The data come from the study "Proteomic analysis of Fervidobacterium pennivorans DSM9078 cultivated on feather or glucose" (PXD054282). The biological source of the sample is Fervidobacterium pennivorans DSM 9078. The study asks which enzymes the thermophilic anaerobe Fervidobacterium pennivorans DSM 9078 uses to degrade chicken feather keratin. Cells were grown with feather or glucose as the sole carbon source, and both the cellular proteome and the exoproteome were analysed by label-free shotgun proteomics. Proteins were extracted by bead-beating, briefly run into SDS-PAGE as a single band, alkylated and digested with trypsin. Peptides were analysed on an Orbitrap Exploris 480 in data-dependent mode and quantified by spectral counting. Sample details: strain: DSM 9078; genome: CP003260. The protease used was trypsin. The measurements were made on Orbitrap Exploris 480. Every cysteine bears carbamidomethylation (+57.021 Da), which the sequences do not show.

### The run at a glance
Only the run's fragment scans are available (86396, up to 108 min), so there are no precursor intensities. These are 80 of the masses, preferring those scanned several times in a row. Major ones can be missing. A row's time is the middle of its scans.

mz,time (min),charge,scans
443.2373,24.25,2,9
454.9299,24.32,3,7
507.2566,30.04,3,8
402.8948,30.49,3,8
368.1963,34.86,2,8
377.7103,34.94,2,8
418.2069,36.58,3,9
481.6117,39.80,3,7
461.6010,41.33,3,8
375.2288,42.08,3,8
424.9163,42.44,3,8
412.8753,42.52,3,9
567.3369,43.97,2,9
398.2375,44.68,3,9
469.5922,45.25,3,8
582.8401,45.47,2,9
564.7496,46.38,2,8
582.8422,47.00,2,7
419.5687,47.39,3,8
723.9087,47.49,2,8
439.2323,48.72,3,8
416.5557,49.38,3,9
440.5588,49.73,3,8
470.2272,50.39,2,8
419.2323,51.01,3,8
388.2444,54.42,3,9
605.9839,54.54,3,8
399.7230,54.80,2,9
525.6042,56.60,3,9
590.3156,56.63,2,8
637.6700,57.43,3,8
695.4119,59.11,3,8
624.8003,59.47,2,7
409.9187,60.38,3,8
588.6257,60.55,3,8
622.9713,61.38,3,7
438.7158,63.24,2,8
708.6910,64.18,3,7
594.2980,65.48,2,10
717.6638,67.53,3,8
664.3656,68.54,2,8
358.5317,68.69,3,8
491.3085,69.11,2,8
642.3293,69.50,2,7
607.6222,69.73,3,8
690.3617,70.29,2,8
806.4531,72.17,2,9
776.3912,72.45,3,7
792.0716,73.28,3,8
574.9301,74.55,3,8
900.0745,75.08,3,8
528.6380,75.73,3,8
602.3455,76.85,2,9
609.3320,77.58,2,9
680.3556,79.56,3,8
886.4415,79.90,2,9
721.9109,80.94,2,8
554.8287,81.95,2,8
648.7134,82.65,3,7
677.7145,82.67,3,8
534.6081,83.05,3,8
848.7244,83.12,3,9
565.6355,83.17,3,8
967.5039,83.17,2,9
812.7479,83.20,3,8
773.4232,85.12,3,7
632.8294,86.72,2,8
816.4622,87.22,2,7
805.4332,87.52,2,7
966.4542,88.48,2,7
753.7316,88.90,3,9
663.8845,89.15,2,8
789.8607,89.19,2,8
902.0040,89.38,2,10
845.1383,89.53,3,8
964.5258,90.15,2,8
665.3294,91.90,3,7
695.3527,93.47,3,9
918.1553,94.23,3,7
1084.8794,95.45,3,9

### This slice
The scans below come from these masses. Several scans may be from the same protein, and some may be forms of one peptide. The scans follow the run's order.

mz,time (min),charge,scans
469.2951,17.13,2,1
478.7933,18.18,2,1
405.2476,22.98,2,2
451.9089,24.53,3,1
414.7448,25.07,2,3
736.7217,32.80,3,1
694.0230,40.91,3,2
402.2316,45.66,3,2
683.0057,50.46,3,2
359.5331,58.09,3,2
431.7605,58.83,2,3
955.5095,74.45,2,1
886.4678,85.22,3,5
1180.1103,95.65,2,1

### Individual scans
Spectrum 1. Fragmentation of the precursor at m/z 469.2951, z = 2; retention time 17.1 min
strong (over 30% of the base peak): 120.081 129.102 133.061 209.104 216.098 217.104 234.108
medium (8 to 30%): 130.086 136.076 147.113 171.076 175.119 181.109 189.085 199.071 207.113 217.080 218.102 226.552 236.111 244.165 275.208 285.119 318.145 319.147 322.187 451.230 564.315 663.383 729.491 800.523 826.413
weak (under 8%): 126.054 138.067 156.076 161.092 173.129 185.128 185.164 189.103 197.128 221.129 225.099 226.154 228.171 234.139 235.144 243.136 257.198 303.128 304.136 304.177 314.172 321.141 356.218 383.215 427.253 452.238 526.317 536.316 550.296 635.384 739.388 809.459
Peak labels:
147.113 → y1 +K
275.208 → y2 +K
729.491 → y6
800.523 → y7 +A
209.104 → b2 +HA
322.187 → b3 +I
451.230 → b4 +E
564.315 → b5 +L
663.383 → b6 +V
129.102 → y1-H2O
130.086 → y1-NH3
257.198 → y2-H2O
304.177 → b3-H2O
181.109 → a2
536.316 → a5
635.384 → a6
314.172 → int. AIE
356.218 → int. IEL
427.253 → int. AIEL
Interpretation: HAIELVKK
Est. probability: 99%
From: Acetyl-CoA carboxylase, carboxyltransferase component (Subunits alpha and beta) (Ferpe_1626, H9UDU2)

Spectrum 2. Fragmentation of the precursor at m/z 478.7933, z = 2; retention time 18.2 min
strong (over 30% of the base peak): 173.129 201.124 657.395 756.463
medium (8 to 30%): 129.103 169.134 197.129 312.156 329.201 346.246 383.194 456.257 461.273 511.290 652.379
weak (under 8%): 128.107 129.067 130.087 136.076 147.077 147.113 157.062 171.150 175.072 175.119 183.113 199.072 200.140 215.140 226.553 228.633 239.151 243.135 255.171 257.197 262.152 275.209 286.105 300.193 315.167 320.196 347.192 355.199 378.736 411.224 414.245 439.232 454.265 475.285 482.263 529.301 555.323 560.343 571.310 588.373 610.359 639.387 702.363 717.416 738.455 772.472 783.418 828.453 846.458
Peak labels:
147.113 → y1 +K
275.209 → y2 +K
346.246 → y3 +A
461.273 → y4 +D
560.343 → y5 +V
657.395 → y6 +P
329.201 → y6 2+
756.463 → y7 +V
378.736 → y7 2+
201.124 → b2 +TV
300.193 → b3 +V
129.103 → y1-H2O
130.087 → y1-NH3
257.197 → y2-H2O
639.387 → y6-H2O
320.196 → y6-H2O 2+
738.455 → y7-H2O
183.113 → b2-H2O
173.129 → a2
169.134 → int. VP-CO
197.129 → int. VP
200.140 → int. AK
312.156 → int. PVD
315.167 → int. DAK
383.194 → int. PVDA
411.224 → int. VPVD
511.290 → int. PVDAK
Interpretation: TVVPVDAKK
Est. probability: 99%
From: Acetyl-CoA carboxylase, carboxyltransferase component (Subunits alpha and beta) (Ferpe_1626, H9UDU2)

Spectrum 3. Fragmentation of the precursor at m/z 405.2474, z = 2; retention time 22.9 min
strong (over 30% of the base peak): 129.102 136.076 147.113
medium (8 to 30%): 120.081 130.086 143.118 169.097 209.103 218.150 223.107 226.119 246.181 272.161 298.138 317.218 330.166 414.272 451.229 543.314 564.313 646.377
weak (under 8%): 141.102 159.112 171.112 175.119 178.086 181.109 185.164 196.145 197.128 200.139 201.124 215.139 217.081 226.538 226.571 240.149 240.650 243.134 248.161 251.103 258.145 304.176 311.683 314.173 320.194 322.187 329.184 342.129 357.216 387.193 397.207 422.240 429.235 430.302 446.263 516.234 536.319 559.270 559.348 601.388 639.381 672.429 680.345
Relative to scan 1, the neutral mass is about 128.10 Da lighter. Recurring here: scan 1's b2, b3, b4, b5 and y1. Moved by the same mass: scan 1's y6 to 601.388 (y5 here), y7 to 672.429 (y6 here).
Peak labels:
147.113 → y1 +K
246.181 → y2 +V
601.388 → y5 +IEL
672.429 → y6 +A
209.103 → b2 +HA
322.187 → b3 +I
451.229 → b4 +E
226.119 → b4 2+
564.313 → b5 +L
129.102 → y1-H2O
130.086 → y1-NH3
304.176 → b3-H2O
181.109 → a2
536.319 → a5
314.173 → int. AIE
Interpretation: HAIELVK
Est. probability: 99%
From: Acetyl-CoA carboxylase, carboxyltransferase component (Subunits alpha and beta) (Ferpe_1626, H9UDU2)

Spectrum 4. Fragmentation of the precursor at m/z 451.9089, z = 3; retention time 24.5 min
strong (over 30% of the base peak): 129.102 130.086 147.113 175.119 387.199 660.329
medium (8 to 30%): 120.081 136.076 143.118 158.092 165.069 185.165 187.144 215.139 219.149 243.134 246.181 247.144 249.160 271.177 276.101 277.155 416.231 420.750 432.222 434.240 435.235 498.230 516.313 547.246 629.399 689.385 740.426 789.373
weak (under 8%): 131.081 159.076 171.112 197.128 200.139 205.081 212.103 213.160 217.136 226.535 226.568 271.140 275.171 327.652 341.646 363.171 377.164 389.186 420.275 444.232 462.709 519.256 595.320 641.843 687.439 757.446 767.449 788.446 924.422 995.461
Against scan 3, the neutral mass is about 544.22 Da heavier. The peaks in common include scan 3's y1 and y2. Moved by the same mass, divided by the ion's charge: that scan's b4 to 995.461 (b9 here), b4 2+ to 498.230 (b9 2+ here).
Peak labels:
147.113 → y1 +K
246.181 → y2 +V
641.843 → y11 2+
159.076 → b2 +AS
341.646 → b6 2+
377.164 → b7 2+ +A
995.461 → b9 +IE
498.230 → b9 2+
129.102 → y1-H2O
130.086 → y1-NH3
131.081 → a2
Interpretation: ASDDRHAIELVK
Est. probability: 90%
From: Acetyl-CoA carboxylase, carboxyltransferase component (Subunits alpha and beta) (Ferpe_1626, H9UDU2)

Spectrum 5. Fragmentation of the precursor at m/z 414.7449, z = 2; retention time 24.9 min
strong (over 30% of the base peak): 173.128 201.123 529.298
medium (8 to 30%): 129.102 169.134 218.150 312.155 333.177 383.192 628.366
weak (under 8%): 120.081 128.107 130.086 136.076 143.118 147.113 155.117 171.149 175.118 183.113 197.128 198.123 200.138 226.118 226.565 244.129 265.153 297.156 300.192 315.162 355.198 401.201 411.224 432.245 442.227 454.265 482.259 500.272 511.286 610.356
Against scan 2, the neutral mass is about 128.10 Da lighter. The peaks in common include that scan's b2, b3 and y1. Shifted by that mass, divided by the ion's charge: scan 2's y3 to 218.150 (y2 here), y4 to 333.177 (y3 here), y5 to 432.245 (y4 here), y6 to 529.298 (y5 here), y6 2+ to 265.153 (y5 2+ here).
Peak labels:
147.113 → y1 +K
218.150 → y2 +A
333.177 → y3 +D
432.245 → y4 +V
529.298 → y5 +P
265.153 → y5 2+
628.366 → y6 +V
201.123 → b2 +TV
300.192 → b3 +V
129.102 → y1-H2O
130.086 → y1-NH3
200.138 → y2-H2O
315.162 → y3-H2O
511.286 → y5-H2O
610.356 → y6-H2O
183.113 → b2-H2O
173.128 → a2
169.134 → int. VP-CO
197.128 → int. VP
312.155 → int. PVD
383.192 → int. PVDA
411.224 → int. VPVD
Interpretation: TVVPVDAK
Est. probability: 99%
From: Acetyl-CoA carboxylase, carboxyltransferase component (Subunits alpha and beta) (Ferpe_1626, H9UDU2)

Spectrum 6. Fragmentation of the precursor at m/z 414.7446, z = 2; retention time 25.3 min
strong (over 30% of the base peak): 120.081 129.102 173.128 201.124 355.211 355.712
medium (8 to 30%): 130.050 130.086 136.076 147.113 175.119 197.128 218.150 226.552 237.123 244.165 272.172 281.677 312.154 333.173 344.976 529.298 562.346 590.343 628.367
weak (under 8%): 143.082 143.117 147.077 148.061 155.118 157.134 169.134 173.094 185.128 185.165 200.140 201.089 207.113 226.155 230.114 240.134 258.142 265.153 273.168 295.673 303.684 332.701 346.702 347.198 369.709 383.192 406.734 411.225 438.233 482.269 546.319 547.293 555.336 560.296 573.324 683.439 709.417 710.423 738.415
The same precursor as scan 5 and at about the same time. The peaks in common include scan 5's b2, y1, y2, y5, y5 2+ and y6.
Peak labels:
147.113 → y1 +K
218.150 → y2 +A
529.298 → y5 +PVD
265.153 → y5 2+
628.367 → y6 +V
201.124 → b2 +TV
129.102 → y1-H2O
130.086 → y1-NH3
200.140 → y2-H2O
173.128 → a2
312.154 → int. PVD
383.192 → int. PVDA
411.225 → int. VPVD
Interpretation: TVVPVDAK
Est. probability: 98%
From: Acetyl-CoA carboxylase, carboxyltransferase component (Subunits alpha and beta) (Ferpe_1626, H9UDU2)

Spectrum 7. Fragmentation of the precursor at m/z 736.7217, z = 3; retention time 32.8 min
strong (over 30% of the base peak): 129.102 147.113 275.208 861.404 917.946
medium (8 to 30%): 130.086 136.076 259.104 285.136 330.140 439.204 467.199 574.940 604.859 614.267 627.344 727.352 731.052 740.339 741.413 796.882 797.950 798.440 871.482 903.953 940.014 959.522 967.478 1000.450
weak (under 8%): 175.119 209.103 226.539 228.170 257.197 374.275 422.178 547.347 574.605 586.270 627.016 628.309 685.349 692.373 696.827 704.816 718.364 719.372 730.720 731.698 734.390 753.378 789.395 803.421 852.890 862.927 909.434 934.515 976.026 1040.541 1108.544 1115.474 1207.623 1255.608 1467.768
Peak labels:
147.113 → y1 +K
275.208 → y2 +K
374.275 → y3 +V
547.347 → y9 2+
604.859 → y10 2+ +D
741.413 → y13 2+ +ASD
797.950 → y14 2+ +L
871.482 → y15 2+ +F
940.014 → y16 2+ +H
259.104 → b3 +SGN
330.140 → b4 +A
467.199 → b5 +H
614.267 → b6 +F
727.352 → b7 +L
1000.450 → b10 +ASD
1115.474 → b11 +D
704.816 → b13 2+ +RH
740.339 → b14 2+ +A
796.882 → b15 2+ +I
861.404 → b16 2+ +E
917.946 → b17 2+ +L
967.478 → b18 2+ +V
129.102 → y1-H2O
130.086 → y1-NH3
257.197 → y2-H2O
852.890 → b16-NH3 2+
909.434 → b17-NH3 2+
439.204 → a5
586.270 → a6
730.720 → precursor-H2O 3+
731.052 → precursor-NH3 3+
209.103 → int. AH
228.170 → int. VK
285.136 → int. HF
Interpretation: SGNAHFLASDDRHAIELVKK
Est. probability: 99%
From: Acetyl-CoA carboxylase, carboxyltransferase component (Subunits alpha and beta) (Ferpe_1626, H9UDU2)

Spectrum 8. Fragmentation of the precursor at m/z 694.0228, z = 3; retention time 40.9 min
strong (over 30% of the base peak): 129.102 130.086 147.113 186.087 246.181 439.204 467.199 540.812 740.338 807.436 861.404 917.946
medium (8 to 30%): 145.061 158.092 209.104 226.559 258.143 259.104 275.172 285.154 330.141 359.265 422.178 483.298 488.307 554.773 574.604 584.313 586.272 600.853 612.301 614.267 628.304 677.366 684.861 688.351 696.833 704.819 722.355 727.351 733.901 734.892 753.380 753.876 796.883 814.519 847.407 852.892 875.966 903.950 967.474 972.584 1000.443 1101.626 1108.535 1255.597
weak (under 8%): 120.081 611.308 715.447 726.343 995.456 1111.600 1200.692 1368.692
Against scan 7, the neutral mass is about 128.10 Da lighter. The peaks in common include that scan's b10, b13 2+, b14 2+, b15 2+, b16 2+, b17 2+, b18 2+ and y1. Shifted by that mass, divided by the ion's charge: that scan's y3 to 246.181 (y2 here), y9 2+ to 483.298 (y8 2+ here), y10 2+ to 540.812 (y9 2+ here), y13 2+ to 677.366 (y12 2+ here), y14 2+ to 733.901 (y13 2+ here).
Peak labels:
147.113 → y1 +K
246.181 → y2 +V
359.265 → y3 +L
488.307 → y4 +E
483.298 → y8 2+
540.812 → y9 2+ +D
677.366 → y12 2+ +ASD
733.901 → y13 2+ +L
807.436 → y14 2+ +F
875.966 → y15 2+ +H
145.061 → b2 +SG
259.104 → b3 +N
330.141 → b4 +A
467.199 → b5 +H
614.267 → b6 +F
727.351 → b7 +L
1000.443 → b10 +ASD
704.819 → b13 2+ +DRH
740.338 → b14 2+ +A
796.883 → b15 2+ +I
861.404 → b16 2+ +E
917.946 → b17 2+ +L
967.474 → b18 2+ +V
129.102 → y1-H2O
130.086 → y1-NH3
852.892 → b16-NH3 2+
439.204 → a5
586.272 → a6
688.351 → precursor-NH3 3+
158.092 → int. NA-CO
186.087 → int. NA
209.104 → int. AH
120.081 → imm F
Interpretation: SGNAHFLASDDRHAIELVK
Est. probability: 99%
From: Acetyl-CoA carboxylase, carboxyltransferase component (Subunits alpha and beta) (Ferpe_1626, H9UDU2)

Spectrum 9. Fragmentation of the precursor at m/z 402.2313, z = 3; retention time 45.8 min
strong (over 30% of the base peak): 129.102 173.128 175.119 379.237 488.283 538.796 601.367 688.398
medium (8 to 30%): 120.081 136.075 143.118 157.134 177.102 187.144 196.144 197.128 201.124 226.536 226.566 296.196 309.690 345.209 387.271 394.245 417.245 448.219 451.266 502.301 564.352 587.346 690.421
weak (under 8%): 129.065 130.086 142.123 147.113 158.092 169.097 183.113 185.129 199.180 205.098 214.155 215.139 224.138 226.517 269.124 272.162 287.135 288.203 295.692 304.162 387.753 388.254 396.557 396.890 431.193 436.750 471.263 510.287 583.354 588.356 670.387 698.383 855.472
Peak labels:
175.119 → y1 +R
288.203 → y2 +I
387.271 → y3 +V
502.301 → y4 +D
379.237 → y6 2+ +VR
436.750 → y7 2+ +D
510.287 → y8 2+ +F
538.796 → y9 2+ +G
448.219 → b4
158.092 → y1-NH3
855.472 → y7-NH3
169.097 → b2-NH3
431.193 → b4-NH3
396.557 → precursor-NH3 3+
120.081 → imm F
396.890 → precursor-NH3 3+ 13C
Interpretation: KGFDVRDVIR
Est. probability: 99%
From: Acetyl-CoA carboxylase, carboxyltransferase component (Subunits alpha and beta) (Ferpe_1626, H9UDU2)

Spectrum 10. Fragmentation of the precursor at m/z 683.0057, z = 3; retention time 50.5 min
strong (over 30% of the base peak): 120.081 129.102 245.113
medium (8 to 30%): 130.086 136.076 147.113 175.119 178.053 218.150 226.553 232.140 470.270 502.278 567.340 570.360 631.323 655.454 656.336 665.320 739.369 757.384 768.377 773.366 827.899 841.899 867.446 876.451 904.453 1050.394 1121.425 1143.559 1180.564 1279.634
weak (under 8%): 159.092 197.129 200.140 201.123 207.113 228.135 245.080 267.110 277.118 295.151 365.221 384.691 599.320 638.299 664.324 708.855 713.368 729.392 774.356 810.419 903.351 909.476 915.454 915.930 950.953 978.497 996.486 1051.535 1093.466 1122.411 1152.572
Peak labels:
147.113 → y1 +K
218.150 → y2 +A
365.221 → y3 +F
502.278 → y4 +H
631.323 → y5 +E
768.377 → y6 +H
384.691 → y6 2+
867.446 → y7 +V
996.486 → y8 +E
1143.559 → y9 +F
470.270 → b4
599.320 → b5 +E
656.336 → b6 +G
757.384 → b7 +T
904.453 → b8 +F
1180.564 → b10 +FE
1279.634 → b11 +V
708.855 → b12 2+ +H
773.366 → b13 2+ +E
841.899 → b14 2+ +H
950.953 → b16 2+ +FA
129.102 → y1-H2O
130.086 → y1-NH3
200.140 → y2-H2O
201.123 → y2-NH3
120.081 → b2-NH3 2+
739.369 → b7-H2O
729.392 → a7
1152.572 → a10
267.110 → int. HE
277.118 → int. FE
Interpretation: RVVDEGTFFEVHEHFAK
Est. probability: 99%
From: Acetyl-CoA carboxylase, carboxyltransferase component (Subunits alpha and beta) (Ferpe_1626, H9UDU2)

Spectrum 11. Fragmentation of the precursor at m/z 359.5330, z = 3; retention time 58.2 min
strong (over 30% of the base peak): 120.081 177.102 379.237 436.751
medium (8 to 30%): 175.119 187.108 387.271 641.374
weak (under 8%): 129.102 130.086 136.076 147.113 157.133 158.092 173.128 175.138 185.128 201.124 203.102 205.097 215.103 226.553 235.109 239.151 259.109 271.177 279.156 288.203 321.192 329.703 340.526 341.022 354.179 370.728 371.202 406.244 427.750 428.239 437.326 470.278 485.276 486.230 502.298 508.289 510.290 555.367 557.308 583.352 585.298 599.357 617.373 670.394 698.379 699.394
Against scan 9, this peptide measures about 128.09 Da lighter. Recurring here: that scan's y1, y2, y3, y4, y6 2+, y7 2+ and y8 2+.
Peak labels:
175.119 → y1 +R
288.203 → y2 +I
387.271 → y3 +V
502.298 → y4 +D
329.703 → y5 2+ +R
379.237 → y6 2+ +V
436.751 → y7 2+ +D
510.290 → y8 2+ +F
340.526 → y8 3+
205.097 → b2 +GF
158.092 → y1-NH3
271.177 → y2-NH3
485.276 → y4-NH3
641.374 → y5-NH3
321.192 → y5-NH3 2+
370.728 → y6-NH3 2+
427.750 → y7-H2O 2+
428.239 → y7-NH3 2+
177.102 → a2
187.108 → int. DV-CO
215.103 → int. DV
371.202 → int. DVR
486.230 → int. DVRD
120.081 → imm F
Interpretation: GFDVRDVIR
Est. probability: 99%
From: Acetyl-CoA carboxylase, carboxyltransferase component (Subunits alpha and beta) (Ferpe_1626, H9UDU2)

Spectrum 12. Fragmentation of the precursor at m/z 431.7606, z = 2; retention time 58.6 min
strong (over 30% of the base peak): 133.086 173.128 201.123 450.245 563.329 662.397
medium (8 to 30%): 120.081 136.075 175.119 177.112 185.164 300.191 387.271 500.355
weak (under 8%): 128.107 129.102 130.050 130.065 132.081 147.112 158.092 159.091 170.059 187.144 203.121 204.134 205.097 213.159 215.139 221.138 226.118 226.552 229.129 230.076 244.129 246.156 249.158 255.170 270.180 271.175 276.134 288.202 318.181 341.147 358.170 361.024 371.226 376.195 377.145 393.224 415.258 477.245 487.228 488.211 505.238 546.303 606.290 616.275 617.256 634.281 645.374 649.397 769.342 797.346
Peak labels:
175.119 → y1 +R
246.156 → y2 +A
393.224 → y3 +F
450.245 → y4 +G
563.329 → y5 +I
662.397 → y6 +V
201.123 → b2 +SI
300.191 → b3 +V
158.092 → y1-NH3
229.129 → y2-NH3
376.195 → y3-NH3
546.303 → y5-NH3
645.374 → y6-NH3
173.128 → a2
185.164 → int. IV-CO
205.097 → int. GF
213.159 → int. IV
270.180 → int. VIG
276.134 → int. GFA
318.181 → int. IGF
120.081 → imm F
Interpretation: SIVIGFAR
Est. probability: 99%
From: Acetyl-CoA carboxylase, carboxyltransferase component (Subunits alpha and beta) (Ferpe_1626, H9UDU2)

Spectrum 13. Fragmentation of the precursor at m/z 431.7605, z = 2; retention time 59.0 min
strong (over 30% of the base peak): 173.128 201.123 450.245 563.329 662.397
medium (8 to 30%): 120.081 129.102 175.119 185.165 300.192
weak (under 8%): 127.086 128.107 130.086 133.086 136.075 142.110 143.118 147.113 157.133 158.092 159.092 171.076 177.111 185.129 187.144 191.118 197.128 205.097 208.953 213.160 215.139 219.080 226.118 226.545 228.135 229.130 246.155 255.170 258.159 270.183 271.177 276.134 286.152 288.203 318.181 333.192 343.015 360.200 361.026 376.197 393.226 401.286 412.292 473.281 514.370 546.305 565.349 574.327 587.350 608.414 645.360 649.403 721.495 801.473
Same precursor as scan 12 and at about the same time. Shared peaks include scan 12's b2, b3, y1, y2, y3, y4, y5 and y6.
Peak labels:
175.119 → y1 +R
246.155 → y2 +A
393.226 → y3 +F
450.245 → y4 +G
563.329 → y5 +I
662.397 → y6 +V
201.123 → b2 +SI
300.192 → b3 +V
158.092 → y1-NH3
229.130 → y2-NH3
376.197 → y3-NH3
546.305 → y5-NH3
173.128 → a2
185.165 → int. IV-CO
205.097 → int. GF
213.160 → int. IV
270.183 → int. VIG
276.134 → int. GFA
318.181 → int. IGF
120.081 → imm F
Interpretation: SIVIGFAR
Est. probability: 99%
From: Acetyl-CoA carboxylase, carboxyltransferase component (Subunits alpha and beta) (Ferpe_1626, H9UDU2)

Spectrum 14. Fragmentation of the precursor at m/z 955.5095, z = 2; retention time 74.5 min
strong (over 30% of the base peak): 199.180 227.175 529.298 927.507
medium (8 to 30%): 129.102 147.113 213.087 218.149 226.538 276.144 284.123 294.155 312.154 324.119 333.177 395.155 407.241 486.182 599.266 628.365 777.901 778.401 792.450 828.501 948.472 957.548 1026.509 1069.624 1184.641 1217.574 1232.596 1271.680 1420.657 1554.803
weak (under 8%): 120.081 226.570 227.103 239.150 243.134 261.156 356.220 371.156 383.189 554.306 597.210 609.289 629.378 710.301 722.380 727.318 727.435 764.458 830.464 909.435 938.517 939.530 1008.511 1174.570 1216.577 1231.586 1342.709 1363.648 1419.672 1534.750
Relative to scan 5, the neutral mass is about 1081.53 Da heavier. Shared peaks include that scan's y1, y2, y3, y5 and y6.
Peak labels:
147.113 → y1 +K
218.149 → y2 +A
333.177 → y3 +D
529.298 → y5 +PV
628.365 → y6 +V
727.435 → y7 +V
1069.624 → y10 +IQT
1184.641 → y11 +D
1271.680 → y12 +S
1342.709 → y13 +A
1554.803 → y15 +PD
777.901 → y15 2+
227.175 → b2 +II
356.220 → b3 +E
129.102 → y1-H2O
199.180 → a2
213.087 → int. PD
227.103 → int. EP
243.134 → int. IE
284.123 → int. PDA
312.154 → int. PVD
371.156 → int. PDAS
383.189 → int. PVDA
486.182 → int. PDASD
599.266 → int. PDASDI
778.401 → y15 2+ 13C
Interpretation: IIEPDASDIQTVVPVDAK
Est. probability: 99%
From: Acetyl-CoA carboxylase, carboxyltransferase component (Subunits alpha and beta) (Ferpe_1626, H9UDU2)

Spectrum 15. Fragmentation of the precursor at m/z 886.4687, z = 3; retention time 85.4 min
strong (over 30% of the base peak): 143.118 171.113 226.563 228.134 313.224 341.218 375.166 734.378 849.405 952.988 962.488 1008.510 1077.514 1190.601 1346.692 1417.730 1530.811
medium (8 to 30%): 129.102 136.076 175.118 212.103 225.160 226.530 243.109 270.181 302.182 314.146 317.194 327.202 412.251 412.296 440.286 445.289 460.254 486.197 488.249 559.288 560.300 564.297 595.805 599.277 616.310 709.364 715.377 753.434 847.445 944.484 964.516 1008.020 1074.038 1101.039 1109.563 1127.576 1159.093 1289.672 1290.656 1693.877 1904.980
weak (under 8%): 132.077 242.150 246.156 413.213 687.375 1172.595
Peak labels:
175.118 → y1 +R
246.156 → y2 +A
317.194 → y3 +A
445.289 → y4 +K
734.378 → y7 +SSD
849.405 → y8 +D
962.488 → y9 +I
1077.514 → y10 +D
1190.601 → y11 +L
595.805 → y11 2+
1289.672 → y12 +V
1346.692 → y13 +G
1417.730 → y14 +A
709.364 → y14 2+
1530.811 → y15 +L
1693.877 → y16 +Y
847.445 → y16 2+
1904.980 → y18 +PN
952.988 → y18 2+
1074.038 → y20 2+ +NQ
1109.563 → y21 2+ +A
1159.093 → y22 2+ +V
171.113 → b2 +AV
228.134 → b3 +G
341.218 → b4 +I
440.286 → b5 +V
753.434 → b8 +ANQ
964.516 → b10 +PN
1127.576 → b11 +Y
944.484 → y9-H2O
1172.595 → y11-H2O
1008.020 → y19-H2O 2+
1008.510 → y19-NH3 2+
1101.039 → y21-NH3 2+
143.118 → a2
313.224 → a4
212.103 → int. PN
242.150 → int. LAG
243.109 → int. NQ
270.181 → int. VGI
314.146 → int. ANQ
375.166 → int. PNY
413.213 → int. VANQ
488.249 → int. PNYL
559.288 → int. PNYLA
616.310 → int. PNYLAG
136.076 → imm Y
Interpretation: AVGIVANQPNYLAGVLDIDSSDKAAR
Est. probability: 99%
From: Acetyl-CoA carboxylase, carboxyltransferase component (Subunits alpha and beta) (Ferpe_1626, H9UDU2)

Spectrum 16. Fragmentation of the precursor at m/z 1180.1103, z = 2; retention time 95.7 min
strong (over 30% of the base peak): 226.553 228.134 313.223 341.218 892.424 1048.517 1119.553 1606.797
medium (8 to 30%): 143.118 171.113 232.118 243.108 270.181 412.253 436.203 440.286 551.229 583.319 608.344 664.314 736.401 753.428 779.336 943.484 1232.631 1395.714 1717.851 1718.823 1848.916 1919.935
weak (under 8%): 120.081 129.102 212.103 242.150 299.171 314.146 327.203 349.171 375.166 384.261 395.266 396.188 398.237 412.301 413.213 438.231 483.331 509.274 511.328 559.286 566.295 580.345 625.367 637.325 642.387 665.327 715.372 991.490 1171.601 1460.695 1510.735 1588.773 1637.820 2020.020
Compared with scan 15, this peptide measures about 298.18 Da lighter. The peaks in common include that scan's b2, b3, b4, b5 and b8. Moved by the same mass: that scan's y7 to 436.203 (y4 here), y8 to 551.229 (y5 here), y9 to 664.314 (y6 here), y10 to 779.336 (y7 here), y11 to 892.424 (y8 here).
Peak labels:
349.171 → y3 +SDK
436.203 → y4 +S
551.229 → y5 +D
664.314 → y6 +I
779.336 → y7 +D
892.424 → y8 +L
991.490 → y9 +V
1048.517 → y10 +G
1119.553 → y11 +A
1232.631 → y12 +L
1395.714 → y13 +Y
1606.797 → y15 +PN
1848.916 → y17 +NQ
1919.935 → y18 +A
171.113 → b2 +AV
228.134 → b3 +G
341.218 → b4 +I
440.286 → b5 +V
511.328 → b6 +A
625.367 → b7 +N
753.428 → b8 +Q
129.102 → y1-H2O
1588.773 → y15-H2O
1717.851 → y16-NH3
608.344 → b7-NH3
736.401 → b8-NH3
143.118 → a2
313.223 → a4
483.331 → a6
1171.601 → precursor-NH3 2+
212.103 → int. PN
242.150 → int. LAG
243.108 → int. NQ
270.181 → int. VGI
314.146 → int. ANQ
375.166 → int. PNY
398.237 → int. IVAN
413.213 → int. VANQ
559.286 → int. PNYLA
Interpretation: AVGIVANQPNYLAGVLDIDSSDK
Est. probability: 99%
From: Acetyl-CoA carboxylase, carboxyltransferase component (Subunits alpha and beta) (Ferpe_1626, H9UDU2)

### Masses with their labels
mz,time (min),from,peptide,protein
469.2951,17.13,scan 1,HAIELVKK,"Acetyl-CoA carboxylase, carboxyltransferase component (Subunits alpha and beta) (H9UDU2)"
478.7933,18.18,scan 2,TVVPVDAKK,"Acetyl-CoA carboxylase, carboxyltransferase component (Subunits alpha and beta) (H9UDU2)"
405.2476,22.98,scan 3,HAIELVK,"Acetyl-CoA carboxylase, carboxyltransferase component (Subunits alpha and beta) (H9UDU2)"
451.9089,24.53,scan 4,ASDDRHAIELVK,"Acetyl-CoA carboxylase, carboxyltransferase component (Subunits alpha and beta) (H9UDU2)"
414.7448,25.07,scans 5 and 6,TVVPVDAK,"Acetyl-CoA carboxylase, carboxyltransferase component (Subunits alpha and beta) (H9UDU2)"
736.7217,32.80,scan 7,SGNAHFLASDDRHAIELVKK,"Acetyl-CoA carboxylase, carboxyltransferase component (Subunits alpha and beta) (H9UDU2)"
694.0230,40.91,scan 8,SGNAHFLASDDRHAIELVK,"Acetyl-CoA carboxylase, carboxyltransferase component (Subunits alpha and beta) (H9UDU2)"
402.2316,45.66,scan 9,KGFDVRDVIR,"Acetyl-CoA carboxylase, carboxyltransferase component (Subunits alpha and beta) (H9UDU2)"
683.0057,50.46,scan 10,RVVDEGTFFEVHEHFAK,"Acetyl-CoA carboxylase, carboxyltransferase component (Subunits alpha and beta) (H9UDU2)"
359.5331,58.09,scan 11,GFDVRDVIR,"Acetyl-CoA carboxylase, carboxyltransferase component (Subunits alpha and beta) (H9UDU2)"
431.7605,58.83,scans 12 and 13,SIVIGFAR,"Acetyl-CoA carboxylase, carboxyltransferase component (Subunits alpha and beta) (H9UDU2)"
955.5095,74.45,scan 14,IIEPDASDIQTVVPVDAK,"Acetyl-CoA carboxylase, carboxyltransferase component (Subunits alpha and beta) (H9UDU2)"
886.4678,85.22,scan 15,AVGIVANQPNYLAGVLDIDSSDKAAR,"Acetyl-CoA carboxylase, carboxyltransferase component (Subunits alpha and beta) (H9UDU2)"
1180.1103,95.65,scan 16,AVGIVANQPNYLAGVLDIDSSDK,"Acetyl-CoA carboxylase, carboxyltransferase component (Subunits alpha and beta) (H9UDU2)"

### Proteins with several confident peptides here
- Scans 1, 2, 3, 4, 5, 6, 7, 8, 9, 10, 11, 12, 13, 14, 15 and 16: 14 peptides of Acetyl-CoA carboxylase, carboxyltransferase component (Subunits alpha and beta) (Ferpe_1626, H9UDU2). These scans cover residues 223-242, 261-313 and 318-343 of its 514 residues.